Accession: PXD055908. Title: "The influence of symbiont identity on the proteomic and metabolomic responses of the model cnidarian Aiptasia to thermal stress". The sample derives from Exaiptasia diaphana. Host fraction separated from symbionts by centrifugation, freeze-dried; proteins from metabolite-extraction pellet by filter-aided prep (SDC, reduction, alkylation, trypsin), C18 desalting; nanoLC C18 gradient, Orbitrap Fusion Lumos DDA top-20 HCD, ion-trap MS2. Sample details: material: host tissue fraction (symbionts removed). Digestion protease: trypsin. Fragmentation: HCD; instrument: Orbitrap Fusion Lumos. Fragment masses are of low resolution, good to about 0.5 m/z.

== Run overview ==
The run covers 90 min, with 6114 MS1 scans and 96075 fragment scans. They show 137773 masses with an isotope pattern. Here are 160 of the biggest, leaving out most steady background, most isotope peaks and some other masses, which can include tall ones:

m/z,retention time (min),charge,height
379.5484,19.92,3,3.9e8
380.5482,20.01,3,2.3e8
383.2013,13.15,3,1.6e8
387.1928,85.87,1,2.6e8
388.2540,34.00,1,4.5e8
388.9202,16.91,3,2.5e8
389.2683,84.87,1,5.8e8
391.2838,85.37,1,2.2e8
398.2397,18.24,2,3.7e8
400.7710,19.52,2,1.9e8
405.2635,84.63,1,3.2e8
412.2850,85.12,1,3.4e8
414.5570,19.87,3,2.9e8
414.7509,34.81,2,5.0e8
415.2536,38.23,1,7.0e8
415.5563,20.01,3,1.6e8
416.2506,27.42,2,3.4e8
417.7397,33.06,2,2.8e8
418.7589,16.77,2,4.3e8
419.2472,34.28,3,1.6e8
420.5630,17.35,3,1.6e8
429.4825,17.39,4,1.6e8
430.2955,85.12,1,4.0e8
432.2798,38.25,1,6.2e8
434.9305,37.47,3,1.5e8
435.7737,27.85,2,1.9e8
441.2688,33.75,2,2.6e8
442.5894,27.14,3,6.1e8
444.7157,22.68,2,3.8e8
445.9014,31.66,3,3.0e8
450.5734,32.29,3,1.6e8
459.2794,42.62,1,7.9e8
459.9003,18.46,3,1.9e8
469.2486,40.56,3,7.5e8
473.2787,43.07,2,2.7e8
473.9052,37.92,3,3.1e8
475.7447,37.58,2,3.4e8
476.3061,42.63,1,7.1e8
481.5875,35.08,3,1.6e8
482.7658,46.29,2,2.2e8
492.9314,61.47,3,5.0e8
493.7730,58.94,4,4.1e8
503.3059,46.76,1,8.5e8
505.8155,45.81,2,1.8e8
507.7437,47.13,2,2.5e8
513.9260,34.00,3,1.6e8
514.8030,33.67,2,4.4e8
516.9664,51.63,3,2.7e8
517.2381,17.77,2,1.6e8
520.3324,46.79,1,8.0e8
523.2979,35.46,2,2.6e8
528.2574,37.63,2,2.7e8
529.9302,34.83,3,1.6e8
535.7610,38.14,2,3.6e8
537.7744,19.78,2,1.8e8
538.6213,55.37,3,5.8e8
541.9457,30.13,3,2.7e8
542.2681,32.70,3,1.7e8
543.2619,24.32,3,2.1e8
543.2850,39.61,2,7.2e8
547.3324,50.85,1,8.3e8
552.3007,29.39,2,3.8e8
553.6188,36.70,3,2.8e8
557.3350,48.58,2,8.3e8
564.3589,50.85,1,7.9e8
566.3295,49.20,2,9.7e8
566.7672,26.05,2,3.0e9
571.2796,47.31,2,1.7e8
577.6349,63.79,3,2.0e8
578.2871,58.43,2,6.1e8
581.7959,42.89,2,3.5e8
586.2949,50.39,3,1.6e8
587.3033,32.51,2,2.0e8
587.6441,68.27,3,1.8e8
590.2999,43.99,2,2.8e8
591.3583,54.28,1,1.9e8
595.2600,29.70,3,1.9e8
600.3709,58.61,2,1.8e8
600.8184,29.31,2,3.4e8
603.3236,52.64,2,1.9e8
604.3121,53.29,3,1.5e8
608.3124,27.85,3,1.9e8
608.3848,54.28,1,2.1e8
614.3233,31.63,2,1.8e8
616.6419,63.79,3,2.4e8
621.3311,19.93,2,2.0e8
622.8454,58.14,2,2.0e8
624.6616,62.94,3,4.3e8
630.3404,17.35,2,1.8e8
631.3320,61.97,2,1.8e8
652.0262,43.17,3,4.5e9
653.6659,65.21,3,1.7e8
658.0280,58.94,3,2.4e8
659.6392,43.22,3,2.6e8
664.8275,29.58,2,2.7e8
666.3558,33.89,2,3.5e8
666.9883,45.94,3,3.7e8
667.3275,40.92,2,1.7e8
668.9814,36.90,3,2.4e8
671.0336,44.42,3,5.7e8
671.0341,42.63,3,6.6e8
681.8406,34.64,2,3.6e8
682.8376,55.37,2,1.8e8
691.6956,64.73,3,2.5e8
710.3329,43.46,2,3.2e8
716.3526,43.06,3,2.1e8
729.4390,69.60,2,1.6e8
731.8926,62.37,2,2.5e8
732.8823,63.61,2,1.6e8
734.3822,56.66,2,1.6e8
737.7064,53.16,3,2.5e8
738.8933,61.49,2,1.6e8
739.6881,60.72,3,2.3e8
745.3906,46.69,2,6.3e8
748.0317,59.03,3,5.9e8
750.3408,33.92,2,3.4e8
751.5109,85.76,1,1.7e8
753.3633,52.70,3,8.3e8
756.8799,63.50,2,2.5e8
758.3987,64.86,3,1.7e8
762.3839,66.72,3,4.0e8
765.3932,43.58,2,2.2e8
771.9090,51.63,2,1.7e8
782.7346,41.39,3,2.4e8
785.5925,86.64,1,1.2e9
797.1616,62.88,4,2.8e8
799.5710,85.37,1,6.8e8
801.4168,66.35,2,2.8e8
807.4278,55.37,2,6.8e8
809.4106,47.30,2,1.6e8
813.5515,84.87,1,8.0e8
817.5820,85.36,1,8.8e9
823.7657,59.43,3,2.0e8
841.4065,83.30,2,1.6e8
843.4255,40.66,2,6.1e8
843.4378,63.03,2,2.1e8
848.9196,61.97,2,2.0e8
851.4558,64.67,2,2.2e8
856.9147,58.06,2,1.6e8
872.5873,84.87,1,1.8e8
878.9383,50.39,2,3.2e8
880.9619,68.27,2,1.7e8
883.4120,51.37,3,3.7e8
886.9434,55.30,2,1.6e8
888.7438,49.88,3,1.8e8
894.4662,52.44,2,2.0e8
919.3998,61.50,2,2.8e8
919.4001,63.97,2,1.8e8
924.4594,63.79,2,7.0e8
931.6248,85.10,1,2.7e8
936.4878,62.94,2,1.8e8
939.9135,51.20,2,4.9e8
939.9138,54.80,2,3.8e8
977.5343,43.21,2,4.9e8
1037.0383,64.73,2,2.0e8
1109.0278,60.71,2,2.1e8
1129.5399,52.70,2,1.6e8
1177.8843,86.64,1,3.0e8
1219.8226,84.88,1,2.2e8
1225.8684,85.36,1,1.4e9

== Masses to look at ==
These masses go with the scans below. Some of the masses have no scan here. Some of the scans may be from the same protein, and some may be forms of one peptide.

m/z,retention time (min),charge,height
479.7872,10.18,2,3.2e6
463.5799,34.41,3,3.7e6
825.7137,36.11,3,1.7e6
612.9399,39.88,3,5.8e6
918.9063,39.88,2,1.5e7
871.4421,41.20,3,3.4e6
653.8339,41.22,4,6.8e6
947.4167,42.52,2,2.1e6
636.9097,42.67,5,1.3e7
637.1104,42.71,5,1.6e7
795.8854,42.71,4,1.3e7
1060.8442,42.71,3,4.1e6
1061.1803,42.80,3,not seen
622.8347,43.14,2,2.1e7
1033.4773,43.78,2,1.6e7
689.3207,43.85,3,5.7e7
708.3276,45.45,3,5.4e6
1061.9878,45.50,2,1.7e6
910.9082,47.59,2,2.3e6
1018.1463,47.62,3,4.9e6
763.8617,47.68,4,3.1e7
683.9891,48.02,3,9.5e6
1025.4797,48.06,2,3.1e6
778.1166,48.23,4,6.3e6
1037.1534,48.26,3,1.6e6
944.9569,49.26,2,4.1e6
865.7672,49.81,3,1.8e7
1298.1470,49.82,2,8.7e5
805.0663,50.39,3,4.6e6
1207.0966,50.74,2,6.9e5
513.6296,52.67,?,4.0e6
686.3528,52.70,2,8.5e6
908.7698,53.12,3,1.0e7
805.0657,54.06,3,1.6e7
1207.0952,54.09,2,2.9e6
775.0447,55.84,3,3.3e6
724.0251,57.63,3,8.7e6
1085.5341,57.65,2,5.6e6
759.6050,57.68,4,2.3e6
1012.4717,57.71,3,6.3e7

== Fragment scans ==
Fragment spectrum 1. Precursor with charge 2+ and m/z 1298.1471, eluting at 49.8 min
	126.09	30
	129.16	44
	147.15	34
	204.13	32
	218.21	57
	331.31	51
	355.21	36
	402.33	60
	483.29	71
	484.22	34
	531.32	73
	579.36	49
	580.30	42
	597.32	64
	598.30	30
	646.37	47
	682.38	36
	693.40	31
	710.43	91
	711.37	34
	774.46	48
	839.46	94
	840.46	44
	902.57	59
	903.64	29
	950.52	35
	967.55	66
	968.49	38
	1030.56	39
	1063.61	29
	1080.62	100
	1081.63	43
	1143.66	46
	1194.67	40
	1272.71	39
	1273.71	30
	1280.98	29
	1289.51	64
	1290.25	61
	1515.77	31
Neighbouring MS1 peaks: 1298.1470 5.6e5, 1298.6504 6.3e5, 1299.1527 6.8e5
Best candidate: [Gln->pyro-Glu]-QKDKNIEQLNEELQQQDEAIAK
Estimated confidence: 99%
Source protein: Myosin heavy chain (A0A913XA98)
What each peak is:
b(9)+	1080.62
b(7)+	839.46
b(6)+	710.43
y(5)+	531.32
b(4)+	483.29
b(8)+	967.55
b(5)+	597.32
parent-H2O++	1289.51
y(4)+	402.33
y(8)+	902.57
y(2)+	218.21
y(3)+	331.31
b(5)-H2O+	579.36
y(7)+	774.46
y(6)+	646.37
y(10)+	1143.66
y(1)-H2O+	129.16
b(7)+ isotope	840.46
b(9)+ isotope	1081.63
b(10)+	1194.67
y(9)+	1030.56
y(11)+	1272.71
b(8)+ isotope	968.49
b(3)+	355.21
b(8)-NH3+	950.52
y(1)+	147.15
b(6)+ isotope	711.37
y(13)+	1515.77
b(6)-NH3+	693.40
b(5)+ isotope	598.30
y(11)+ isotope	1273.71
b(9)-NH3+	1063.61
y(8)+ isotope	903.64

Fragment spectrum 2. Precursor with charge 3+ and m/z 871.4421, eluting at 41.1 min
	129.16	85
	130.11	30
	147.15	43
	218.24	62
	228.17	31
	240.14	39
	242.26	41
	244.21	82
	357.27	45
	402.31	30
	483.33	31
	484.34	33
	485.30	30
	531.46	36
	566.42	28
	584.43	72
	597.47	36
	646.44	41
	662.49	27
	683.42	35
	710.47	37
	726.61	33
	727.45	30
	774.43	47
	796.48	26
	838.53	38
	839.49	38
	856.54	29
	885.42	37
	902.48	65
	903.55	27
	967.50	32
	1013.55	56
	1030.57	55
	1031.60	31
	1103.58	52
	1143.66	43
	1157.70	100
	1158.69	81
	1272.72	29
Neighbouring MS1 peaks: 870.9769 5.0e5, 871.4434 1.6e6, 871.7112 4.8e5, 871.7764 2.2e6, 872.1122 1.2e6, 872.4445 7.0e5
Relative to scan 1, this peptide measures about 17.02 Da heavier. Shared peaks include scan 1's y(4)+, y(5)+, y(6)+, y(7)+, y(8)+, y(9)+, y(10)+ and y(11)+. Shifted by that mass: that scan's b(7)+ to 856.54.
Best candidate: QKDKNIEQLNEELQQQDEAIAK
Estimated confidence: 99%
Source protein: Myosin heavy chain (A0A913XA98)
What each peak is:
y(1)-H2O+ or b(2)++	129.16
y(8)+	902.48
y(2)+	218.24
y(9)+	1030.57
y(7)+	774.43
y(10)+	1143.66
y(1)+	147.15
y(6)+	646.44
b(2)-NH3+	240.14
b(7)-NH3+	839.49
b(7)-H2O+	838.53
b(6)-NH3+	710.47
y(5)+	531.46
b(8)-NH3+	967.50
y(9)+ isotope	1031.60
b(4)-NH3+	483.33
y(4)+	402.31
y(11)+	1272.72
b(7)+	856.54
y(8)+ isotope	903.55

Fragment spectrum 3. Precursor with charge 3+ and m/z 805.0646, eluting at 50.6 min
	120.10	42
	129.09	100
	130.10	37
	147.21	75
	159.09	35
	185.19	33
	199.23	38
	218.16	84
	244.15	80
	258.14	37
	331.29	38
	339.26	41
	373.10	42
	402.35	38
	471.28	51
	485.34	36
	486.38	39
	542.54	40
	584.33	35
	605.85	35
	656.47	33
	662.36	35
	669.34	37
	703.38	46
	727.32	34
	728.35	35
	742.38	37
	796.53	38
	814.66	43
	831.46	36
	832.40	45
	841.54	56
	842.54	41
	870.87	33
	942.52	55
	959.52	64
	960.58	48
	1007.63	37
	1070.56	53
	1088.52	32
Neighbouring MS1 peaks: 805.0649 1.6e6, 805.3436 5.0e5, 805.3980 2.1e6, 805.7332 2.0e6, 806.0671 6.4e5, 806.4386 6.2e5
Best candidate: DKNIEQLNEELQQQDE[Carbamidomethyl]AIAK
Estimated confidence: 40%
Alternative assignments: DKNIEQLNEELQQQD[Carbamidomethyl]EAIAK [30%]
Source protein: Myosin heavy chain (A0A913XA98), if the peptide is right
What each peak is for the leading candidate:
y(1)-H2O+	129.09
y(2)+	218.16
b(2)+	244.15
y(1)+	147.21
y(8)+	959.52
b(7)+	841.54
b(4)+	471.28
y(8)+ isotope	960.58
y(6)+	703.38
y(4)+	402.35
y(3)+	331.29
y(7)+	831.46
b(6)+	728.35

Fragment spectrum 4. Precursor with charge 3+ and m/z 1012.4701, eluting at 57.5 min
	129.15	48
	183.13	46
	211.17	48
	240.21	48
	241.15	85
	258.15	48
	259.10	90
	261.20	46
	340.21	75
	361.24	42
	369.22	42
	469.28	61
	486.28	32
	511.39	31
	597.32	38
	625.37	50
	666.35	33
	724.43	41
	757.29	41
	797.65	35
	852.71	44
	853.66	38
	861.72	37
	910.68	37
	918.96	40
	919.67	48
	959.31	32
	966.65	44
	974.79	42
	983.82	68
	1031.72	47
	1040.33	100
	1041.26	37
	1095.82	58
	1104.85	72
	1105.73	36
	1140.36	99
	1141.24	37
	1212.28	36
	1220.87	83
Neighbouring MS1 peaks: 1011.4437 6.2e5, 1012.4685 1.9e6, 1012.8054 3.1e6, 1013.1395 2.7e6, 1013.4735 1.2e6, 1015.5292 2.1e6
Best candidate: [Gln->pyro-Glu]-QVEEQC[Carbamidomethyl]AELEDQLQEEQNKVNHLNK
Estimated confidence: 99%
Source protein: Myosin heavy chain (A0A913XA98)
What each peak is:
y(17)++	1040.33
y(19)++	1140.36
b(3)+	340.21
y(18)++	1104.85
y(16)++	983.82
b(4)+	469.28
y(5)+	625.37
b(2)+	211.17
y(1)-H2O+	129.15
a(2)+	183.13
y(2)+	261.20
y(7)+	852.71
y(8)+	966.65
b(6)+	757.29
y(6)+	724.43
y(15)++	918.96
b(5)+	597.32
y(14)++	861.72
y(13)++	797.65
y(4)+	511.39

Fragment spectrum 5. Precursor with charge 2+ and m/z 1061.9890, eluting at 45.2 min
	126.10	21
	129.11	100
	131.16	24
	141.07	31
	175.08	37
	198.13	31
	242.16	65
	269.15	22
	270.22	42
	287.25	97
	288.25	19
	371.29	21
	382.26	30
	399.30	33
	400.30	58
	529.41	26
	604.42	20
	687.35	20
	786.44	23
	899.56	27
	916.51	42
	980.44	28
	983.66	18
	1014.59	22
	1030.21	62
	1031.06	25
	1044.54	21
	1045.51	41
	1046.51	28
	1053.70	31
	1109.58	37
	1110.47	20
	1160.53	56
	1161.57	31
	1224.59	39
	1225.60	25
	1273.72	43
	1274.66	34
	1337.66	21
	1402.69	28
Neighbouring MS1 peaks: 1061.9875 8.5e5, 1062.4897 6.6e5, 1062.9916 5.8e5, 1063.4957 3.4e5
Best candidate: [Carbamidomethyl]-TKLEQELDETQM[Oxidation]NWER
Estimated confidence: 55%
Source protein: Myosin heavy chain (A0A913XA98), if the peptide is right
What each peak is:
b(2)+	287.25
b(3)+	400.30
b(2)-NH3+	270.22
y(9)+	1224.59
y(8)+	1109.58
y(1)+	175.08
b(3)-H2O+	382.26
y(7)+	980.44
b(7)+	899.56
b(4)+	529.41
y(9)+ isotope	1225.60
a(1)+	131.16
b(6)+	786.44
b(2)-H2O+	269.15
b(8)+	1014.59
y(10)+	1337.66
y(8)+ isotope	1110.47
y(4)+	604.42

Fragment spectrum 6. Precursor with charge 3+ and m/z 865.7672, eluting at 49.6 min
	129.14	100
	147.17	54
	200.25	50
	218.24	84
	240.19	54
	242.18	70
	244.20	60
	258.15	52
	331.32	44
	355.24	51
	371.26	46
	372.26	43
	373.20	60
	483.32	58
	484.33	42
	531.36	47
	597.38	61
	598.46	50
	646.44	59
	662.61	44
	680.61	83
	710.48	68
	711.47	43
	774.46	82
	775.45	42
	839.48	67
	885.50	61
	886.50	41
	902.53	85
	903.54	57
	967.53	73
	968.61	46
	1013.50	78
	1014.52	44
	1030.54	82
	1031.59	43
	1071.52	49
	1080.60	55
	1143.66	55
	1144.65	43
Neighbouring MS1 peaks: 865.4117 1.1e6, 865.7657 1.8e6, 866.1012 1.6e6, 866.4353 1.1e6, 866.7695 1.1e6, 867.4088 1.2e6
Same neutral mass as scan 1, at another charge and at about the same time. The peaks in common include that scan's y(2)+, y(3)+, y(5)+, y(6)+, y(7)+, y(8)+, y(9)+ and y(10)+.
Best candidate: [Gln->pyro-Glu]-QKDKNIEQLNEELQQQDEAIAK
Estimated confidence: 99%
Source protein: Myosin heavy chain (A0A913XA98)
What each peak is:
y(1)-H2O+	129.14
y(8)+	902.53
y(2)+	218.24
y(9)+	1030.54
y(7)+	774.46
b(8)+	967.53
b(4)++	242.18
b(6)+	710.48
b(7)+	839.48
b(5)+	597.38
y(6)+	646.44
b(4)+	483.32
y(8)+ isotope	903.54
y(10)+	1143.66
b(9)+	1080.60
y(1)+	147.17
b(2)+	240.19
b(3)+	355.24
y(5)+	531.36
b(8)+ isotope	968.61
b(11)++	662.61
y(3)+	331.32
y(9)+ isotope	1031.59
y(10)+ isotope	1144.65
y(7)+ isotope	775.45

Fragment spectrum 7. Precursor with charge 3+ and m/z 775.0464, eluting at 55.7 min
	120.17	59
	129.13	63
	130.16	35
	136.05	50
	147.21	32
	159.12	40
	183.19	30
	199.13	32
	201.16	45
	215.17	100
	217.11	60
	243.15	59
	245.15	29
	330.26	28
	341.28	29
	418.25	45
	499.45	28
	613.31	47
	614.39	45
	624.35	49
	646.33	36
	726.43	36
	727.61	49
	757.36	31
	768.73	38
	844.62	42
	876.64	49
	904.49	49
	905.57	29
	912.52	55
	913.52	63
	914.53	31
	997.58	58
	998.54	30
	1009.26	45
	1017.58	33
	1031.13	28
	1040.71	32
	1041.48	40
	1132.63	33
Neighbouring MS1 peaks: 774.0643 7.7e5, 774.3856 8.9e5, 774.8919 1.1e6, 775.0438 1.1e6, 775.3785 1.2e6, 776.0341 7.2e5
Best candidate: LESEISEM[Oxidation]KQDIEELDSALK
Estimated confidence: 99%
Source protein: Myosin heavy chain (A0A913XA98)
What each peak is:
a(2)+	215.17
y(1)-H2O+	129.13
b(2)+	243.15
y(8)+	904.49
y(15)++	876.64
y(4)+	418.25
y(18)++	1041.48
y(13)++	768.73
y(6)+	646.33
y(9)+	1017.58
y(10)+	1132.63
y(1)+	147.21
y(8)+ isotope	905.57
b(3)+	330.26

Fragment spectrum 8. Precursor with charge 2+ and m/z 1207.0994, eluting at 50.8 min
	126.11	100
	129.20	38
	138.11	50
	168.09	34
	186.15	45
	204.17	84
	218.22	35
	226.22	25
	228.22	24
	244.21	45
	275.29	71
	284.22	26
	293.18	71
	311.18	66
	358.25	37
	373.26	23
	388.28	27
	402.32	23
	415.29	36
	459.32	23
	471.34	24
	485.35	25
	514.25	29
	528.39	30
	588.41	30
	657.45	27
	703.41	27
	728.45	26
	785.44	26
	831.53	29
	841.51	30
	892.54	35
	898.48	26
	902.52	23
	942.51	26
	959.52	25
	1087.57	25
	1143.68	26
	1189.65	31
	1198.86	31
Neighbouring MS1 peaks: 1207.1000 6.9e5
Best candidate: no peptide assigned

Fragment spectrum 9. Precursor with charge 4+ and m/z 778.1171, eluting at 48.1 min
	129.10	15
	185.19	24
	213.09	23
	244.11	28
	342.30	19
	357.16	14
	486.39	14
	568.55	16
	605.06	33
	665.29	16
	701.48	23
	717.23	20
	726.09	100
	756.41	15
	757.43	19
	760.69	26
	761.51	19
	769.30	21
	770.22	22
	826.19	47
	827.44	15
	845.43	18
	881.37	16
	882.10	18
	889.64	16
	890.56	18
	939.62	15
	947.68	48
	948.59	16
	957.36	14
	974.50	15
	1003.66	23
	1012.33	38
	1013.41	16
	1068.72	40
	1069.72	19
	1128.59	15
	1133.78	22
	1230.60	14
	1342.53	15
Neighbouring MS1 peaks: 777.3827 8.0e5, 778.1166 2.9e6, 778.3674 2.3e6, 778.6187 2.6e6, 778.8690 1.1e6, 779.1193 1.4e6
Best candidate: QVEEQC[Carbamidomethyl]AELEDQLQEEQNKVNH[Carbamidomethyl]LNK
Estimated confidence: 35%
Source protein: Myosin heavy chain (A0A913XA98), if the peptide is right
What each peak is:
y(15)++	947.68
y(13)++	826.19
y(17)++	1068.72
y(16)++	1012.33
y(12)++	769.30
b(7)+	845.43
y(5)-NH3+	665.29
y(4)+	568.55
b(8)+	974.50
y(1)-H2O+	129.10
b(3)+	357.16
b(8)-NH3+	957.36
b(4)+	486.39

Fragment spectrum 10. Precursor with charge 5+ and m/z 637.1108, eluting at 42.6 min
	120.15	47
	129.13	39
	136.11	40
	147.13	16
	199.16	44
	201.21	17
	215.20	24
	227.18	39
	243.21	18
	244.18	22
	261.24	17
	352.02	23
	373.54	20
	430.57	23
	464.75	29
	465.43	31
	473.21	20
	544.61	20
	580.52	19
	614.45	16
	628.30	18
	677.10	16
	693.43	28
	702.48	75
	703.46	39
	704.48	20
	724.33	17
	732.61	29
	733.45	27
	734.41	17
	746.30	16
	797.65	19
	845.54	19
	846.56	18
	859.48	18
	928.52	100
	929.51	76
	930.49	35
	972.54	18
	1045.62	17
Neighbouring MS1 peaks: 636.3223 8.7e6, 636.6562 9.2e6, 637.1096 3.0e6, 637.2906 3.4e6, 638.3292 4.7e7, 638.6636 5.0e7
Best candidate: KQVEEQC[Carbamidomethyl]AELEDQLQEEQNKVNHLNK with an M+1 precursor
Estimated confidence: 90%
Source protein: Myosin heavy chain (A0A913XA98)
What each peak is:
y(1)-H2O+ or b(2)++	129.13
y(2)-NH3+	244.18
y(13)++	797.65
b(4)++ or y(2)-H2O+	243.21
y(2)+	261.24
y(6)+	724.33
y(11)++	677.10
y(1)+	147.13
b(5)+	614.45

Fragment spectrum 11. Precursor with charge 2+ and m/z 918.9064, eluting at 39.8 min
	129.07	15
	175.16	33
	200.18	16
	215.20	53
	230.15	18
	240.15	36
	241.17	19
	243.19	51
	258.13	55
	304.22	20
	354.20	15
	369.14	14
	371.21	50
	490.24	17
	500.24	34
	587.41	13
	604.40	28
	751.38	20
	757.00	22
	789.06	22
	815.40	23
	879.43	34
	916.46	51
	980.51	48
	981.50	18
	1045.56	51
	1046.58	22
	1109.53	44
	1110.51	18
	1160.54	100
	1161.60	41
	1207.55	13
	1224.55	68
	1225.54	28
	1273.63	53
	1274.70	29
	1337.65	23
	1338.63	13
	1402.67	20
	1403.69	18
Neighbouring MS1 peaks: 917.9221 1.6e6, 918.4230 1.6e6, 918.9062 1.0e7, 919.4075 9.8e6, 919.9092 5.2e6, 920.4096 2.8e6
Best candidate: LEQELDETQM[Oxidation]NWER
Estimated confidence: 99%
Source protein: Myosin heavy chain (A0A913XA98)
What each peak is:
y(9)+	1224.55
a(2)+	215.20
b(2)+	243.19
b(3)+	371.21
y(7)+	980.51
y(8)+	1109.53
b(4)+	500.24
y(6)+	879.43
y(1)+	175.16
y(9)+ isotope	1225.54
y(4)+	604.40
y(10)+	1337.65
y(12)-H2O++	789.06
y(5)+	751.38
y(2)+	304.22
y(7)+ isotope	981.50
y(8)+ isotope	1110.51
y(3)+	490.24
b(3)-NH3+	354.20
y(10)+ isotope	1338.63
y(9)-NH3+	1207.55

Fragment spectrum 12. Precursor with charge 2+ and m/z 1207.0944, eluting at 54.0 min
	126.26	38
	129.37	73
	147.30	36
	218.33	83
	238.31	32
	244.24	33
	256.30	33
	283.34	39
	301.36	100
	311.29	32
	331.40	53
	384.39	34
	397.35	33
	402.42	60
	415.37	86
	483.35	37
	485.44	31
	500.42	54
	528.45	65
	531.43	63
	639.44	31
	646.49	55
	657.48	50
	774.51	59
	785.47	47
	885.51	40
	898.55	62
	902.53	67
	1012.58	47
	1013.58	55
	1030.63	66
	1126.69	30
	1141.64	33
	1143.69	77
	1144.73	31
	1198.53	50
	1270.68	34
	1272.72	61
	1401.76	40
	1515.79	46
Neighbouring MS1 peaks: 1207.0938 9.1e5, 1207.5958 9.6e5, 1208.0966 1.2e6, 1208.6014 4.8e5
Against scan 2, the neutral mass is about 199.13 Da lighter. The peaks in common include scan 2's y(4)+, y(5)+, y(6)+, y(7)+, y(8)+, y(9)+, y(10)+ and y(11)+. Shifted by that mass: scan 2's b(7)+ to 657.48 (b(5)+ here).
Best candidate: [Carbamidomethyl]-DKNIEQLNEELQQQDEAIAK
Estimated confidence: 65%
Source protein: Myosin heavy chain (A0A913XA98), if the peptide is right
What each peak is:
b(2)+	301.36
b(3)+	415.37
y(2)+	218.33
y(10)+	1143.69
y(8)+	902.53
y(9)+	1030.63
b(4)+	528.45
y(5)+	531.43
b(7)+	898.55
y(11)+	1272.72
y(4)+	402.42
y(7)+	774.51
y(6)+	646.49
a(4)+	500.42
y(3)+	331.40
b(5)+	657.48
parent-H2O++	1198.53
b(6)+	785.47
b(8)+	1012.58
y(13)+	1515.79
y(12)+	1401.76
b(2)-H2O+	283.34
y(1)+	147.30
y(4)-H2O+	384.39
b(10)+	1270.68
b(9)+	1141.64
b(3)-H2O+	397.35
b(5)-H2O+	639.44
y(10)+ isotope	1144.73

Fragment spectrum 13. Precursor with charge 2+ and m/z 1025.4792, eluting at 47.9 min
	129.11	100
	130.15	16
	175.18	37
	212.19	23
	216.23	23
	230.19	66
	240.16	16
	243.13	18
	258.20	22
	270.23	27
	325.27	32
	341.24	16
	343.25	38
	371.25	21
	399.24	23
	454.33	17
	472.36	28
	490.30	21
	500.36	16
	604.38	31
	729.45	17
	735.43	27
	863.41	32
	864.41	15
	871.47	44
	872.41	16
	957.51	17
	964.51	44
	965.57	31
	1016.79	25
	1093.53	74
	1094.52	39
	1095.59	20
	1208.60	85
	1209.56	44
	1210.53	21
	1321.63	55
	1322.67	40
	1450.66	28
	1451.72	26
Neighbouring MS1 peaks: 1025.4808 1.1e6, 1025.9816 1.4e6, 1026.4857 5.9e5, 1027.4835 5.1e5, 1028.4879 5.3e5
Against scan 11, the neutral mass is about 213.15 Da heavier. Shared peaks include that scan's y(1)+, y(3)+ and y(4)+. Shifted by that mass: scan 11's y(5)+ to 964.51 (y(7)+ here).
Best candidate: TKLEQELDETQMNWER
Estimated confidence: 99%
Source protein: Myosin heavy chain (A0A913XA98)
What each peak is:
y(9)+	1208.60
y(8)+	1093.53
b(2)+	230.19
y(10)+	1321.63
y(7)+	964.51
y(9)+ isotope	1209.56
y(10)+ isotope	1322.67
y(8)+ isotope	1094.52
b(3)+	343.25
y(1)+	175.18
b(3)-H2O+	325.27
y(6)+	863.41
y(7)+ isotope	965.57
y(4)+	604.38
y(11)+	1450.66
b(4)+	472.36
y(5)+	735.43
y(11)+ isotope	1451.72
parent-H2O++	1016.79
b(2)-H2O+	212.19
y(3)+	490.30
b(4)-H2O+	454.33
b(6)+	729.45
b(8)+	957.51
y(6)+ isotope	864.41

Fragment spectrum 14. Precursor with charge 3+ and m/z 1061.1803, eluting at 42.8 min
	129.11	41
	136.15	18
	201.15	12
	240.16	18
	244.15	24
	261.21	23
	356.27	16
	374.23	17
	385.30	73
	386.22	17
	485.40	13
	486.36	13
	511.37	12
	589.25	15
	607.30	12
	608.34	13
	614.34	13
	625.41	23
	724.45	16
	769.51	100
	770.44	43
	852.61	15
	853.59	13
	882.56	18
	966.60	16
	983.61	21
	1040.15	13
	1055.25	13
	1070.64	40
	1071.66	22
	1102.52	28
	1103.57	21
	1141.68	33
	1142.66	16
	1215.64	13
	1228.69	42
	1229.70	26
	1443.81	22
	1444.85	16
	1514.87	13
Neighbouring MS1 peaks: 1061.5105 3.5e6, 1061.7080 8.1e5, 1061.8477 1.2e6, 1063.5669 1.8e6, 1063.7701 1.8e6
Best candidate: KQVEEQC[Carbamidomethyl]AELEDQLQEEQNKVNHLNK with an M+1 precursor
Estimated confidence: 99%
Source protein: Myosin heavy chain (A0A913XA98)
What each peak is:
y(1)-H2O+ or b(2)++	129.11
b(9)+	1102.52
y(2)-NH3+	244.15
y(5)+	625.41
y(2)+	261.21
y(16)++	983.61
b(9)+ isotope	1103.57
b(2)-NH3+	240.16
y(3)+	374.23
y(6)+	724.45
b(3)+	356.27
y(8)+	966.60
y(7)+	852.61
y(17)++	1040.15
y(5)-NH3+ or b(10)++	608.34
parent-H2O+++	1055.25
b(5)+	614.34
b(4)+	485.40
b(10)+	1215.64
y(4)+	511.37

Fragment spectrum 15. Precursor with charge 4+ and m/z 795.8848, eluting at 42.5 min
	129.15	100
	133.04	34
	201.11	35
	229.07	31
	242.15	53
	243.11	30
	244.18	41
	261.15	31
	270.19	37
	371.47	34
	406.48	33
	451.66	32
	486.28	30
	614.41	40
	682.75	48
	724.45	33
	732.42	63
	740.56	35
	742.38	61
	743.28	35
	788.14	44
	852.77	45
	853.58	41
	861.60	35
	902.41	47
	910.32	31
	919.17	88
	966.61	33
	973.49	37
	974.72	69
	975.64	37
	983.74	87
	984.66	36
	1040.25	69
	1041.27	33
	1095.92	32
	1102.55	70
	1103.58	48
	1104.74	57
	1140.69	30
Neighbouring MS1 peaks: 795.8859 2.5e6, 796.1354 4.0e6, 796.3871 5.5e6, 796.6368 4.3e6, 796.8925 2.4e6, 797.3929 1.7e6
Compared with scan 4, the neutral mass is about 145.12 Da heavier. Shared peaks include scan 4's y(2)+, y(6)+, y(8)+, y(14)++, y(15)++, y(16)++, y(17)++ and y(18)++. Moved by the same mass: that scan's b(4)+ to 614.41 (b(5)+ here), b(5)+ to 742.38 (b(6)+ here), b(6)+ to 902.41 (b(7)+ here).
Best candidate: KQVEEQC[Carbamidomethyl]AELEDQLQEEQNKVNHLNK
Estimated confidence: 99%
Source protein: Myosin heavy chain (A0A913XA98)
What each peak is:
y(1)-H2O+ or b(2)++	129.15
y(15)++	919.17
y(16)++	983.74
b(9)+	1102.55
y(17)++	1040.25
b(6)+	742.38
y(18)++	1104.74
b(9)+ isotope	1103.58
b(7)+	902.41
b(5)+	614.41
b(8)+	973.49
y(14)++	861.60
b(6)+ isotope	743.28
y(8)+	966.61
y(6)+	724.45
y(2)+	261.15

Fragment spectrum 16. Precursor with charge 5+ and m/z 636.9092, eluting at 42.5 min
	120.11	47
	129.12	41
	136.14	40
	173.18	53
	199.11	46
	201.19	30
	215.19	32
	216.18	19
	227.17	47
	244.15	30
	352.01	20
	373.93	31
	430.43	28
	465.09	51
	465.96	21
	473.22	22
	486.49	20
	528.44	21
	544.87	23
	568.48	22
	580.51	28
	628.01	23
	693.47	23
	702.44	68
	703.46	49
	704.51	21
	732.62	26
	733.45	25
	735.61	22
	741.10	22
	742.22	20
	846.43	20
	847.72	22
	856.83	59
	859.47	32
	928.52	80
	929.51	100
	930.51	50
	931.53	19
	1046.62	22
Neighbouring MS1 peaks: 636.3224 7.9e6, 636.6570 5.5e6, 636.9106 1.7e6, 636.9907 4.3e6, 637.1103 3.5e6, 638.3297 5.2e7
Best candidate: KQVEEQC[Carbamidomethyl]AELEDQLQEEQNKVNHLNK
Estimated confidence: 60%
Source protein: Myosin heavy chain (A0A913XA98), if the peptide is right
What each peak is:
y(21)+++	856.83
y(1)-H2O+ or b(2)++	129.12
y(2)-NH3+	244.15
y(12)++	741.10

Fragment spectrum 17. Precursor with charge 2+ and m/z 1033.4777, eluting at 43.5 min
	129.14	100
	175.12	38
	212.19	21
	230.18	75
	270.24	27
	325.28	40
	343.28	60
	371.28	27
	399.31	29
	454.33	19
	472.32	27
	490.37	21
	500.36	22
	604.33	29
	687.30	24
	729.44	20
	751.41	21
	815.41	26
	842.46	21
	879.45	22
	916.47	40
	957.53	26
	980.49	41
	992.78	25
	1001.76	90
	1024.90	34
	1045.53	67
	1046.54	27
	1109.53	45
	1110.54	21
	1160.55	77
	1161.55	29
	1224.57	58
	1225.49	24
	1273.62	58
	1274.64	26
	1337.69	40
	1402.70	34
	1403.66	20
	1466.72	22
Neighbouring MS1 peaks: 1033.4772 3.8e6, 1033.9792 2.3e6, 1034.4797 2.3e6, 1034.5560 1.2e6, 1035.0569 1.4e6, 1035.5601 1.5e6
Compared with scan 13, this peptide measures about 16.00 Da heavier. Recurring here: scan 13's b(2)+, b(3)+, b(4)+, b(6)+, b(8)+, y(1)+, y(3)+ and y(4)+. Shifted by that mass: that scan's y(5)+ to 751.41, y(6)+ to 879.45, y(7)+ to 980.49, y(8)+ to 1109.53, y(9)+ to 1224.57.
Best candidate: TKLEQELDETQM[Oxidation]NWER
Estimated confidence: 99%
Source protein: Myosin heavy chain (A0A913XA98)
What each peak is:
b(2)+	230.18
b(3)+	343.28
y(9)+	1224.57
y(8)+	1109.53
y(7)+	980.49
b(3)-H2O+	325.28
y(10)+	1337.69
y(1)+	175.12
parent-H2O++	1024.90
y(4)+	604.33
b(4)+	472.32
b(8)+	957.53
y(9)+ isotope	1225.49
y(11)+	1466.72
y(6)+	879.45
y(3)+	490.37
b(2)-H2O+	212.19
b(7)+	842.46
y(5)+	751.41
y(8)+ isotope	1110.54
b(6)+	729.44
b(4)-H2O+	454.33

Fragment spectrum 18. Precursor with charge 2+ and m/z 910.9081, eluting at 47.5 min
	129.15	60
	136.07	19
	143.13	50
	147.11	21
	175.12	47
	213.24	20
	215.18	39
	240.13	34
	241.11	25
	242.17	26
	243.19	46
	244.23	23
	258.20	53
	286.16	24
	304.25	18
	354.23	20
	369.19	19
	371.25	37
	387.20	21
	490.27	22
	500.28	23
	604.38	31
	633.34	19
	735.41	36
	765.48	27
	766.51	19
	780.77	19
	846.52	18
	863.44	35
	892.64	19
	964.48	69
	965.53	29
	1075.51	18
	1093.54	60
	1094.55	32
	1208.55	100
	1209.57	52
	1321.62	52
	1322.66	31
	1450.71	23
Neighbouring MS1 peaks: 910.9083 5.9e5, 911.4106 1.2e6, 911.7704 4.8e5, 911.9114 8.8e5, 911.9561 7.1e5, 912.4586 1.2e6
Compared with scan 11, this peptide measures about 16.00 Da lighter. The peaks in common include that scan's b(2)+, b(3)+, b(4)+, y(1)+, y(2)+, y(3)+ and y(4)+. Shifted by that mass: scan 11's y(5)+ to 735.41, y(6)+ to 863.44, y(7)+ to 964.48, y(8)+ to 1093.54, y(9)+ to 1208.55.
Best candidate: LEQELDETQMNWER
Estimated confidence: 99%
Source protein: Myosin heavy chain (A0A913XA98)
What each peak is:
y(9)+	1208.55
y(7)+	964.48
y(8)+	1093.54
y(10)+	1321.62
y(9)+ isotope	1209.57
y(1)+	175.12
b(2)+	243.19
a(2)+	215.18
b(3)+	371.25
y(5)+	735.41
y(6)+	863.44
y(8)+ isotope	1094.55
y(4)+	604.38
y(10)+ isotope	1322.66
y(7)+ isotope	965.53
y(2)-H2O+	286.16
b(4)+	500.28
y(11)+	1450.71
y(3)+	490.27
b(3)-NH3+	354.23
y(2)+	304.25
y(8)-H2O+	1075.51

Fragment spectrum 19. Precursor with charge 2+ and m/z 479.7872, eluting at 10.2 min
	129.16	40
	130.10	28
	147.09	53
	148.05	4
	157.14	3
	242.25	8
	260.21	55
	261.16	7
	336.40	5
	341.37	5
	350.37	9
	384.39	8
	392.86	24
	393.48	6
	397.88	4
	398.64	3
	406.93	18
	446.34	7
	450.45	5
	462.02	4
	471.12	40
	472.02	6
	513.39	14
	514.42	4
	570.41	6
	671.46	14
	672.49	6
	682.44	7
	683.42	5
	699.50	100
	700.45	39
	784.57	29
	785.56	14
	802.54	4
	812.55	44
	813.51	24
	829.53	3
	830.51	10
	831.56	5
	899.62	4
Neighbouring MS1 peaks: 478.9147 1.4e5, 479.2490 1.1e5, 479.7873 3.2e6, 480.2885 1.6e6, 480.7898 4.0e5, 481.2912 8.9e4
Best candidate: RKVEGELK
Estimated confidence: 99%
Source protein: Myosin heavy chain (A0A913XA98)
What each peak is:
b(6)+	699.50
y(2)+	260.21
y(1)+	147.09
b(7)+	812.55
a(1)+	129.16
parent-H2O++	471.12
b(6)+ isotope	700.45
y(7)-H2O+ or a(7)+	784.57
y(7)-H2O++	392.86
b(7)+ isotope	813.51
b(7)++	406.93
b(4)+	513.39
a(6)+	671.46
b(6)++	350.37
b(3)+	384.39
y(2)-H2O+	242.25
b(6)-NH3+	682.44
y(4)+	446.34
b(5)+	570.41
y(7)+	802.54
b(4)+ isotope	514.42

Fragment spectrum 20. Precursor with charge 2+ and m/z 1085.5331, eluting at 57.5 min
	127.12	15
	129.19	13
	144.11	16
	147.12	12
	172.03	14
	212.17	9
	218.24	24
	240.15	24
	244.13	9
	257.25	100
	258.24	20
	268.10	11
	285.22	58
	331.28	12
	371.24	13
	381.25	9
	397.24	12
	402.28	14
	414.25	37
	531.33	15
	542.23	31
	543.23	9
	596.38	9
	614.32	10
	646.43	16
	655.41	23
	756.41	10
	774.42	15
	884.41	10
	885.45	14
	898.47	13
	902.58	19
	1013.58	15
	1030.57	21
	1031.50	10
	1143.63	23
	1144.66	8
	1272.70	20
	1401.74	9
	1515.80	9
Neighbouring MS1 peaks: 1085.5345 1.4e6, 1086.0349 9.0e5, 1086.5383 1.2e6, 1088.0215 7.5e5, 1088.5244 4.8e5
Compared with scan 2, the neutral mass is about 442.25 Da lighter. Recurring here: that scan's y(4)+, y(5)+, y(6)+, y(7)+, y(8)+, y(9)+, y(10)+ and y(11)+. Shifted by that mass: that scan's b(7)+ to 414.25 (b(3)+ here).
Best candidate: [Carbamidomethyl]-NIEQLNEELQQQDEAIAK
Estimated confidence: 90%
Source protein: Myosin heavy chain (A0A913XA98)
What each peak is:
a(2)+	257.25
b(2)+	285.22
b(3)+	414.25
b(4)+	542.23
y(2)+	218.24
b(5)+	655.41
y(10)+	1143.63
y(9)+	1030.57
y(11)+	1272.70
y(8)+	902.58
y(6)+	646.43
a(1)+	144.11
y(7)+	774.42
y(9)-NH3+	1013.58
y(5)+	531.33
y(4)+	402.28
y(8)-NH3+	885.45
b(1)+	172.03
y(1)-H2O+	129.19
b(7)+	898.47
y(3)+	331.28
y(1)+	147.12
b(3)-NH3+	397.24
b(2)-NH3+	268.10
y(9)+ isotope	1031.50
y(7)-H2O+	756.41
y(8)-H2O+	884.41
y(13)+	1515.80
y(12)+	1401.74
b(4)+ isotope	543.23
y(10)+ isotope	1144.66

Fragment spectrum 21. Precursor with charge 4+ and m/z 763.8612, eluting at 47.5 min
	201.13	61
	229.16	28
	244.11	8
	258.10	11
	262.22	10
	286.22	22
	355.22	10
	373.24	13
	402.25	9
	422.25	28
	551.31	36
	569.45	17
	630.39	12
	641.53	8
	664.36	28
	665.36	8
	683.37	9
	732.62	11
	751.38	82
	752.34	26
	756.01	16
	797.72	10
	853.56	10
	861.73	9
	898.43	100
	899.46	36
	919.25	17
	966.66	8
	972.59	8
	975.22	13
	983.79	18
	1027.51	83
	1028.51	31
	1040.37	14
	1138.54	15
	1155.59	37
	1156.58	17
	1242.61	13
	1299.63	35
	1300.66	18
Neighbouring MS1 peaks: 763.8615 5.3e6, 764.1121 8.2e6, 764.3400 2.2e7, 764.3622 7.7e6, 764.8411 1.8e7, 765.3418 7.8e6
Relative to scan 4, this peptide measures about 17.03 Da heavier. Recurring here: that scan's y(8)+, y(13)++, y(14)++, y(15)++, y(16)++ and y(17)++.
Best candidate: QVEEQC[Carbamidomethyl]AELEDQLQEEQNKVNHLNK
Estimated confidence: 90%
Source protein: Myosin heavy chain (A0A913XA98)
What each peak is:
y(16)++	983.79
y(15)++	919.25
y(17)++	1040.37
y(13)++	797.72
y(14)++	861.73
y(2)-NH3+	244.11
y(8)+	966.66

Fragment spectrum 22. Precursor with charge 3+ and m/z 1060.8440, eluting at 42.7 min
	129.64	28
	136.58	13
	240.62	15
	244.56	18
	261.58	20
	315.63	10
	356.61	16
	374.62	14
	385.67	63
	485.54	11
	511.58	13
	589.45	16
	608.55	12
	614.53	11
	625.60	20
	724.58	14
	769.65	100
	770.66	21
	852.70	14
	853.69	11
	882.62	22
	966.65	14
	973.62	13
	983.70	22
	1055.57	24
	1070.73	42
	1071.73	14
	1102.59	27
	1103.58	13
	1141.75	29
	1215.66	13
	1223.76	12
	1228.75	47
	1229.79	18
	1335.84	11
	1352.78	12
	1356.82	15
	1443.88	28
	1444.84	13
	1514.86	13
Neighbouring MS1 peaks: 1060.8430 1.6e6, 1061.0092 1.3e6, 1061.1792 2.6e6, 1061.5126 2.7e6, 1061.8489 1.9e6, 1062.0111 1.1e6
The same neutral mass as scan 15, at another charge and at about the same time. Shared peaks include that scan's b(5)+, b(8)+, b(9)+, y(2)+, y(6)+, y(8)+ and y(16)++.
Best candidate: KQVEEQC[Carbamidomethyl]AELEDQLQEEQNKVNHLNK
Estimated confidence: 99%
Source protein: Myosin heavy chain (A0A913XA98)
What each peak is:
b(20)++	1228.75
b(9)+	1102.59
y(16)++	983.70
y(5)+	625.60
y(2)+	261.58
b(3)+ or y(3)-H2O+	356.61
y(7)+	852.70
y(6)+	724.58
y(8)+	966.65
y(3)+	374.62
b(8)+	973.62
b(10)+	1215.66
y(4)+	511.58
b(9)+ isotope	1103.58
b(10)++ or y(5)-NH3+	608.55
y(11)+	1352.78
y(10)+	1223.76
b(22)++ or y(11)-NH3+	1335.84
b(5)+	614.53
b(4)+	485.54

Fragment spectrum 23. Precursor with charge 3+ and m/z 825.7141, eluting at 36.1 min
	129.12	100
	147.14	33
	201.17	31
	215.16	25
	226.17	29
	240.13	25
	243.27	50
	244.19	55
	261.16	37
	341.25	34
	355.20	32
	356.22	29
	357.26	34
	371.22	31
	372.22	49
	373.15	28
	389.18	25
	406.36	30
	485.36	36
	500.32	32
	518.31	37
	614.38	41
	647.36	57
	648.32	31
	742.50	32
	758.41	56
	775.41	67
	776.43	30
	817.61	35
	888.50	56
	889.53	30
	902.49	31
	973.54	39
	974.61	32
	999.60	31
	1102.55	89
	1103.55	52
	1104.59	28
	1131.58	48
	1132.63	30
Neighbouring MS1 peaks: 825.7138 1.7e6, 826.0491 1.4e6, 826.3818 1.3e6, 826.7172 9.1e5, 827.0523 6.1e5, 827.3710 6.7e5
Compared with scan 15, this peptide measures about 705.39 Da lighter. Recurring here: that scan's b(5)+, b(6)+, b(7)+, b(8)+, b(9)+ and y(2)+.
Best candidate: KQVEEQC[Carbamidomethyl]AELEDQLQEEQNK
Estimated confidence: 99%
Source protein: Myosin heavy chain (A0A913XA98)
What each peak is:
y(1)-H2O+ or b(2)++	129.12
b(9)+	1102.55
y(6)+	775.41
y(5)+	647.36
y(7)+	888.50
b(9)+ isotope	1103.55
b(4)++ or y(2)-H2O+	243.27
y(9)+	1131.58
b(5)+	614.38
b(8)+	973.54
y(4)+	518.31
y(2)+	261.16
b(4)+	485.36
y(1)+	147.14
b(6)+	742.50
y(3)-H2O+	371.22
y(5)+ isotope	648.32
b(7)+	902.49
y(7)+ isotope	889.53
y(9)+ isotope	1132.63
y(6)+ isotope	776.43
y(3)+	389.18
b(2)-NH3+	240.13

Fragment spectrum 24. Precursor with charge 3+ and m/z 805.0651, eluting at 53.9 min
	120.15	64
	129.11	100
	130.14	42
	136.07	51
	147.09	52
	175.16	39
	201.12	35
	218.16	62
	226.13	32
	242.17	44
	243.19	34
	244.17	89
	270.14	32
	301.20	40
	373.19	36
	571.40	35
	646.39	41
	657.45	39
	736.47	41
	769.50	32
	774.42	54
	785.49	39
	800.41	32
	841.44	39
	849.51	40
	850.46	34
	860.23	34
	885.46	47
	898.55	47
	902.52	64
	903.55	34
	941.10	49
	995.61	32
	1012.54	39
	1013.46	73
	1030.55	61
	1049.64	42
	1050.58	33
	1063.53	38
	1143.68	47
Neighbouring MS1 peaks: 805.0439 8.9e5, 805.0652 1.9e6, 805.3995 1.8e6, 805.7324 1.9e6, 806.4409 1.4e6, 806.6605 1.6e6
Best candidate: DKNIE[Carbamidomethyl]QLNEELQQQDEAIAK
Estimated confidence: 35%
Alternative assignments: [Carbamidomethyl]-DKNIEQLNEELQQQDEAIAK [10%]; D[Carbamidomethyl]KNIEQLNEELQQQDEAIAK [5%]
Source protein: Myosin heavy chain (A0A913XA98), if the peptide is right
What each peak is for the leading candidate:
y(1)-H2O+	129.11
b(2)+	244.17
y(8)+	902.52
y(2)+	218.16
y(9)+	1030.55
y(7)+	774.42
y(1)+	147.09
y(10)+	1143.68
b(7)+	898.55
y(6)+	646.39
b(8)+	1012.54
b(5)+	657.45
b(6)+	785.49
b(9)++	571.40
y(8)+ isotope	903.55
b(2)-H2O+	226.13

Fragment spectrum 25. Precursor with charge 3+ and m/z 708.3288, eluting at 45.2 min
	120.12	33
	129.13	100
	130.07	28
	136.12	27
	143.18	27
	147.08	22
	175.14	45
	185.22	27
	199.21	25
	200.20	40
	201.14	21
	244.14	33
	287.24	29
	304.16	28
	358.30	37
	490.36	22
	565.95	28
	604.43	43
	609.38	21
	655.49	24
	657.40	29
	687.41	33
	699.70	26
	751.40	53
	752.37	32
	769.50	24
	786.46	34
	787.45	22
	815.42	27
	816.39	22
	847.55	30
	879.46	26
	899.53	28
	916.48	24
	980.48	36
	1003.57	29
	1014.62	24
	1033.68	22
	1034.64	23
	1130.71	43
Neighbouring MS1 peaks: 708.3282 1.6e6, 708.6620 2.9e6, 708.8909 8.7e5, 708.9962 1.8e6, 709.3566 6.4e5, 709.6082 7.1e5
Best candidate: [Carbamidomethyl]-TKLEQELDETQM[Oxidation]NWER
Estimated confidence: 35%
Alternative assignments: TK[Carbamidomethyl]LEQELDETQM[Oxidation]NWER [15%]; TKLE[Carbamidomethyl]QELDETQM[Oxidation]NWER [5%]
Source protein: Myosin heavy chain (A0A913XA98), if the peptide is right
What each peak is for the leading candidate:
y(5)+	751.40
y(1)+	175.14
y(4)+	604.43
y(7)+	980.48
b(6)+	786.46
y(5)+ isotope	752.37
b(5)+	657.40
b(2)+	287.24
b(7)+	899.53
y(2)+	304.16
y(6)+	879.46
b(8)+	1014.62
b(6)-NH3+	769.50
y(3)+	490.36
b(6)+ isotope	787.45

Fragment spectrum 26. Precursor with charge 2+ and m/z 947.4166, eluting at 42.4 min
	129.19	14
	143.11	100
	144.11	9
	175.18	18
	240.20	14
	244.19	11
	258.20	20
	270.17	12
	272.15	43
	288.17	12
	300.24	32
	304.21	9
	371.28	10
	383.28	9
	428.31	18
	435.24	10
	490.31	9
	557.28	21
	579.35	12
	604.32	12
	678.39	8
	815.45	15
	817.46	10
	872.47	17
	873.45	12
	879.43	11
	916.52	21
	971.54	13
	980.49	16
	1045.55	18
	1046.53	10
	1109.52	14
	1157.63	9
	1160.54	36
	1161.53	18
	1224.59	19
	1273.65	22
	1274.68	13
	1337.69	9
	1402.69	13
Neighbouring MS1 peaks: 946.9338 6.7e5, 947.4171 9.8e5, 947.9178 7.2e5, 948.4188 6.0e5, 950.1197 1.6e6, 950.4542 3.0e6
Compared with scan 11, this peptide measures about 57.02 Da heavier. Shared peaks include scan 11's y(2)+, y(3)+, y(4)+, y(6)+, y(7)+, y(8)+, y(9)+ and y(10)+. Shifted by that mass: that scan's b(2)+ to 300.24, b(3)+ to 428.31, b(4)+ to 557.28.
Best candidate: [Carbamidomethyl]-LEQELDETQM[Oxidation]NWER
Estimated confidence: 70%
Alternative assignments: LE[Carbamidomethyl]QELDETQM[Oxidation]NWER [5%]
Source protein: Myosin heavy chain (A0A913XA98), if the peptide is right
What each peak is for the leading candidate:
a(1)+	143.11
a(2)+	272.15
b(2)+	300.24
b(10)-NH3+	1273.65
b(4)+	557.28
y(9)+	1224.59
y(1)+	175.18
b(3)+	428.31
y(7)+	980.49
y(8)+	1109.52
b(10)-NH3+ isotope	1274.68
y(4)+	604.32
y(6)+	879.43
y(3)+	490.31
y(2)+	304.21
y(10)+	1337.69

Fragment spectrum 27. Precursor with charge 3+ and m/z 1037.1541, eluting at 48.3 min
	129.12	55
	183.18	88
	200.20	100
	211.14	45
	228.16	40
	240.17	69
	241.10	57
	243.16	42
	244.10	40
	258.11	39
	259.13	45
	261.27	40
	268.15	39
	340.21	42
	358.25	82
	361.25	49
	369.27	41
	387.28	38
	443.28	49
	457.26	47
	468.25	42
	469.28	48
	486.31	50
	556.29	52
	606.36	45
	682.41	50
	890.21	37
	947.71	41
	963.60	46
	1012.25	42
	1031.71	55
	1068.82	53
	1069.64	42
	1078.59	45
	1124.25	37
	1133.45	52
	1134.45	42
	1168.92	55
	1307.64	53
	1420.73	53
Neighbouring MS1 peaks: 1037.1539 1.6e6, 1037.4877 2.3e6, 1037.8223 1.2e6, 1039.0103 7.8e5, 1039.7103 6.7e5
Best candidate: QVEEQC[Carbamidomethyl]AELEDQLQEEQNKVNH[Carbamidomethyl]LNK
Estimated confidence: 35%
Source protein: Myosin heavy chain (A0A913XA98), if the peptide is right
What each peak is:
a(2)+	200.20
y(1)-H2O+	129.12
y(19)++	1168.92
y(17)++	1068.82
y(18)++	1133.45
y(5)+	682.41
b(4)+	486.31
y(2)-H2O+	243.16
b(4)-H2O+	468.25
y(16)++	1012.25
y(15)++	947.71
b(2)+	228.16
y(2)+	261.27
y(14)++	890.21

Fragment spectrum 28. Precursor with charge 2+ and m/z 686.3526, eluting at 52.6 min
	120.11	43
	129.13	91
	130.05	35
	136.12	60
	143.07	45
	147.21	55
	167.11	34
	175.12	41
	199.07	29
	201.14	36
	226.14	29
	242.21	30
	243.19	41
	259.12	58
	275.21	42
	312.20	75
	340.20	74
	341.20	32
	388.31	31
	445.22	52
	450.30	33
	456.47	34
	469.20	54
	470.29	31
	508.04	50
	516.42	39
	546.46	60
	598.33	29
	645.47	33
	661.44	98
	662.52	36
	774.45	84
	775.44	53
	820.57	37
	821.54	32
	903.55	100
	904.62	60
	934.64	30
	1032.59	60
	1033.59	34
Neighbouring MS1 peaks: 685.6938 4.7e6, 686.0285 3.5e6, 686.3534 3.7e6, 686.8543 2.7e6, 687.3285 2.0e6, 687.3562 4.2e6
Best candidate: [Gln->pyro-Glu]-QDIEELDSALKK
Estimated confidence: 99%
Source protein: Myosin heavy chain (A0A913XA98)
What each peak is:
y(8)+	903.55
y(6)+	661.44
y(1)-H2O+	129.13
y(7)+	774.45
a(3)+	312.20
b(3)+	340.20
y(8)+ isotope	904.62
y(9)+	1032.59
y(5)+	546.46
y(1)+	147.21
b(4)+	469.20
y(7)+ isotope	775.44
y(2)+	275.21
y(6)+ isotope	662.52
y(9)+ isotope	1033.59
y(3)+	388.31
a(2)+	199.07
b(5)+	598.33

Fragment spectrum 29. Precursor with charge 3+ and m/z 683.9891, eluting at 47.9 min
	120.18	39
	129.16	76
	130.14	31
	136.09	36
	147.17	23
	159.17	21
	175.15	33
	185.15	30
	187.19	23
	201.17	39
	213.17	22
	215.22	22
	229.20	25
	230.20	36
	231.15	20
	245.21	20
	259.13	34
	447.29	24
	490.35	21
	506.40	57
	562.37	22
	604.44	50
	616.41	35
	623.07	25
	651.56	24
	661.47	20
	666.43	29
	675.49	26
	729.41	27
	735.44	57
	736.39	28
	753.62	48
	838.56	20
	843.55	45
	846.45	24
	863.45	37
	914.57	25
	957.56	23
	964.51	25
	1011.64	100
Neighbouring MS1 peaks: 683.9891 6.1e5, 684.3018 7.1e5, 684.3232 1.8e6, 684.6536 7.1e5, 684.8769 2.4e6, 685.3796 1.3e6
Same neutral mass as scan 13, in a different charge state and at about the same time. The peaks in common include scan 13's b(6)+, b(8)+, y(1)+, y(3)+, y(4)+, y(5)+, y(6)+ and y(7)+.
Best candidate: TKLEQELDETQMNWER
Estimated confidence: 99%
Source protein: Myosin heavy chain (A0A913XA98)
What each peak is:
y(5)+	735.44
y(4)+	604.44
y(6)+	863.45
b(2)+	230.20
y(1)+	175.15
y(5)+ isotope	736.39
b(6)+	729.41
y(7)+	964.51
y(6)-NH3+	846.45
b(8)+	957.56
b(2)-NH3+	213.17
imm. W	159.17
y(3)+	490.35
y(10)++	661.47

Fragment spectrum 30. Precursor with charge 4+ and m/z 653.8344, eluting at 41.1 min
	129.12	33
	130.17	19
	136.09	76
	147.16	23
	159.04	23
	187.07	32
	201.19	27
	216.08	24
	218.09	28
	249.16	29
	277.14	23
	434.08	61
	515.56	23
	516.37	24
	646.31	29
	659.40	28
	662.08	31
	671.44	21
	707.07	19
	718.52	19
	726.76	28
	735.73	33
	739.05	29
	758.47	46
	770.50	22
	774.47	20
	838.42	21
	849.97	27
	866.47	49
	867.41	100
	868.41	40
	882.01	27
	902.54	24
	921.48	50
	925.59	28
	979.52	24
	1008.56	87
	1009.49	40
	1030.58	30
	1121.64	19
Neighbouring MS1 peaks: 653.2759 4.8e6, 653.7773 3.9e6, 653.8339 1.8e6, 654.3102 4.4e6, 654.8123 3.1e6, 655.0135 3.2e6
The same neutral mass as scan 2, at another charge and at about the same time. Recurring here: that scan's y(1)+, y(2)+, y(6)+, y(7)+, y(8)+ and y(9)+.
Best candidate: QKDKNIEQLNEELQQQDEAIAK
Estimated confidence: 99%
Source protein: Myosin heavy chain (A0A913XA98)
What each peak is:
y(13)++	758.47
b(12)++	735.73
y(1)-H2O+ or b(2)++	129.12
b(3)++	187.07
b(11)-H2O++	662.08
y(9)+	1030.58
y(6)+	646.31
y(2)+	218.09
y(2)-NH3+	201.19
y(8)+	902.54
y(1)+	147.16
b(7)-H2O+	838.42
y(7)+	774.47

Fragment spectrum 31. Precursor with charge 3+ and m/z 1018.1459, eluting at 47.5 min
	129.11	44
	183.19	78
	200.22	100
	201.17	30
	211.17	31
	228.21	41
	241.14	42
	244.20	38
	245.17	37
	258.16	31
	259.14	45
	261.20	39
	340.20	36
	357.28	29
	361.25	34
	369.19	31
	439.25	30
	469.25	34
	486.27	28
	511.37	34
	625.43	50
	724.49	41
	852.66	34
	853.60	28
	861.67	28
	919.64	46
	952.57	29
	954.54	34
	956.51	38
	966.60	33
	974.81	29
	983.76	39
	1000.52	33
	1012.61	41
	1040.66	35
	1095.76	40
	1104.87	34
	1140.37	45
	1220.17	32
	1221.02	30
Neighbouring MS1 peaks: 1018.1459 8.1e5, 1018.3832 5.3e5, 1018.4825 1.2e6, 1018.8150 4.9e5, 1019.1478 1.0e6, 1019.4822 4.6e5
The same neutral mass as scan 21, in a different charge state and at about the same time. Recurring here: scan 21's y(8)+, y(14)++ and y(16)++.
Best candidate: QVEEQC[Carbamidomethyl]AELEDQLQEEQNKVNHLNK
Estimated confidence: 99%
Source protein: Myosin heavy chain (A0A913XA98)
What each peak is:
a(2)+	200.22
y(5)+	625.43
y(19)++	1140.37
y(1)-H2O+	129.11
b(2)+	228.21
y(6)+	724.49
y(2)+	261.20
y(16)++	983.76
b(3)-NH3+	340.20
y(4)+	511.37
y(7)+	852.66
y(18)++	1104.87
b(4)-NH3+	469.25
y(8)+	966.60
y(20)++	1220.17
b(2)-NH3+	211.17
b(3)+	357.28
y(16)-H2O++	974.81
y(14)++	861.67
b(4)+	486.27

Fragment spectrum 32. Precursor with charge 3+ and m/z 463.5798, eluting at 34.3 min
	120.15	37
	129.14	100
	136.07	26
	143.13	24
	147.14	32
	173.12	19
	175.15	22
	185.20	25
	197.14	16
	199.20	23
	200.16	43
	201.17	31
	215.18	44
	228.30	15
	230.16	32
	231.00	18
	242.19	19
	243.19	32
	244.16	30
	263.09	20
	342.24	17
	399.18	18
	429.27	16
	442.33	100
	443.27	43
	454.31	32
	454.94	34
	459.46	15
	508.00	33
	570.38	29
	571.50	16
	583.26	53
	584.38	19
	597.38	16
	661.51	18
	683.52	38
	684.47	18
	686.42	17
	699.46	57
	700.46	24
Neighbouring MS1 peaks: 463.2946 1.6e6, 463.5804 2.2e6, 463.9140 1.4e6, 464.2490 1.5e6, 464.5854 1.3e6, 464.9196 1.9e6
Best candidate: QDIEELDSALKK
Estimated confidence: 90%
Source protein: Myosin heavy chain (A0A913XA98)
What each peak is:
y(1)-H2O+	129.14
y(4)++	230.16
y(1)+	147.14
y(6)+	661.51
y(4)+	459.46

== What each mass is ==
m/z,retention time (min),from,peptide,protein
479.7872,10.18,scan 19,RKVEGELK,Myosin heavy chain (A0A913XA98)
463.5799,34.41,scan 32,QDIEELDSALKK,Myosin heavy chain (A0A913XA98)
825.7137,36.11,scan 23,KQVEEQC[Carbamidomethyl]AELEDQLQEEQNK,Myosin heavy chain (A0A913XA98)
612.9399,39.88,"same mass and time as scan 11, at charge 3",LEQELDETQM[Oxidation]NWER,Myosin heavy chain (A0A913XA98)
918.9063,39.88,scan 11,LEQELDETQM[Oxidation]NWER,Myosin heavy chain (A0A913XA98)
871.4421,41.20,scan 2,QKDKNIEQLNEELQQQDEAIAK,Myosin heavy chain (A0A913XA98)
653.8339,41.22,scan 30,QKDKNIEQLNEELQQQDEAIAK,Myosin heavy chain (A0A913XA98)
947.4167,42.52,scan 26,[Carbamidomethyl]-LEQELDETQM[Oxidation]NWER (uncertain),"Myosin heavy chain (A0A913XA98), if the peptide is right"
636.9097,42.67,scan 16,KQVEEQC[Carbamidomethyl]AELEDQLQEEQNKVNHLNK (uncertain),"Myosin heavy chain (A0A913XA98), if the peptide is right"
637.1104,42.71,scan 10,KQVEEQC[Carbamidomethyl]AELEDQLQEEQNKVNHLNK with an M+1 precursor,Myosin heavy chain (A0A913XA98)
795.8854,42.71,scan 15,KQVEEQC[Carbamidomethyl]AELEDQLQEEQNKVNHLNK,Myosin heavy chain (A0A913XA98)
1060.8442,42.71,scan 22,KQVEEQC[Carbamidomethyl]AELEDQLQEEQNKVNHLNK,Myosin heavy chain (A0A913XA98)
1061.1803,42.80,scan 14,KQVEEQC[Carbamidomethyl]AELEDQLQEEQNKVNHLNK with an M+1 precursor,Myosin heavy chain (A0A913XA98)
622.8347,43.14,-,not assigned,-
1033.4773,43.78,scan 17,TKLEQELDETQM[Oxidation]NWER,Myosin heavy chain (A0A913XA98)
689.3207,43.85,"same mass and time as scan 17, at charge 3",TKLEQELDETQM[Oxidation]NWER,Myosin heavy chain (A0A913XA98)
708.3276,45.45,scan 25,[Carbamidomethyl]-TKLEQELDETQM[Oxidation]NWER (only a guess),"Myosin heavy chain (A0A913XA98), if the peptide is right"
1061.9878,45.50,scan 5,[Carbamidomethyl]-TKLEQELDETQM[Oxidation]NWER (uncertain),"Myosin heavy chain (A0A913XA98), if the peptide is right"
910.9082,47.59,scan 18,LEQELDETQMNWER,Myosin heavy chain (A0A913XA98)
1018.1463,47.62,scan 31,QVEEQC[Carbamidomethyl]AELEDQLQEEQNKVNHLNK,Myosin heavy chain (A0A913XA98)
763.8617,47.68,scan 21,QVEEQC[Carbamidomethyl]AELEDQLQEEQNKVNHLNK,Myosin heavy chain (A0A913XA98)
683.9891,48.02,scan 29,TKLEQELDETQMNWER,Myosin heavy chain (A0A913XA98)
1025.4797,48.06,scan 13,TKLEQELDETQMNWER,Myosin heavy chain (A0A913XA98)
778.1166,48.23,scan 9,QVEEQC[Carbamidomethyl]AELEDQLQEEQNKVNH[Carbamidomethyl]LNK (only a guess),"Myosin heavy chain (A0A913XA98), if the peptide is right"
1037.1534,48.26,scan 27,QVEEQC[Carbamidomethyl]AELEDQLQEEQNKVNH[Carbamidomethyl]LNK (only a guess),"Myosin heavy chain (A0A913XA98), if the peptide is right"
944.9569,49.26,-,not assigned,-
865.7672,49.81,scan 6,[Gln->pyro-Glu]-QKDKNIEQLNEELQQQDEAIAK,Myosin heavy chain (A0A913XA98)
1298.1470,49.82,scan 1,[Gln->pyro-Glu]-QKDKNIEQLNEELQQQDEAIAK,Myosin heavy chain (A0A913XA98)
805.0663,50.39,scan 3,DKNIEQLNEELQQQDE[Carbamidomethyl]AIAK (only a guess),"Myosin heavy chain (A0A913XA98), if the peptide is right"
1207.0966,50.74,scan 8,not assigned,-
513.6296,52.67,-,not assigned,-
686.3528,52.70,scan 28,[Gln->pyro-Glu]-QDIEELDSALKK,Myosin heavy chain (A0A913XA98)
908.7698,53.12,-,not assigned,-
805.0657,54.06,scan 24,DKNIE[Carbamidomethyl]QLNEELQQQDEAIAK (only a guess),"Myosin heavy chain (A0A913XA98), if the peptide is right"
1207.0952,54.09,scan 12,[Carbamidomethyl]-DKNIEQLNEELQQQDEAIAK (uncertain),"Myosin heavy chain (A0A913XA98), if the peptide is right"
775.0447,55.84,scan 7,LESEISEM[Oxidation]KQDIEELDSALK,Myosin heavy chain (A0A913XA98)
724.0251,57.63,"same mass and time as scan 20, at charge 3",[Carbamidomethyl]-NIEQLNEELQQQDEAIAK,Myosin heavy chain (A0A913XA98)
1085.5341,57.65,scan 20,[Carbamidomethyl]-NIEQLNEELQQQDEAIAK,Myosin heavy chain (A0A913XA98)
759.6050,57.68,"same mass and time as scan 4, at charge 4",[Gln->pyro-Glu]-QVEEQC[Carbamidomethyl]AELEDQLQEEQNKVNHLNK,Myosin heavy chain (A0A913XA98)
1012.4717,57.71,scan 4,[Gln->pyro-Glu]-QVEEQC[Carbamidomethyl]AELEDQLQEEQNKVNHLNK,Myosin heavy chain (A0A913XA98)

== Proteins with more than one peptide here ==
- Scans 1, 2, 4, 6, 7, 10, 11, 13, 14, 15, 17, 18, 19, 20, 21, 22, 23, 28, 29, 30, 31 and 32: 10 peptides of Myosin heavy chain (A0A913XA98). These scans cover residues 929-949, 956-977, 983-1008, 1011-1026 and 1039-1046 of its 1944 residues. Scans 3, 5, 9, 12, 16, 24, 25, 26 and 27 may belong here too.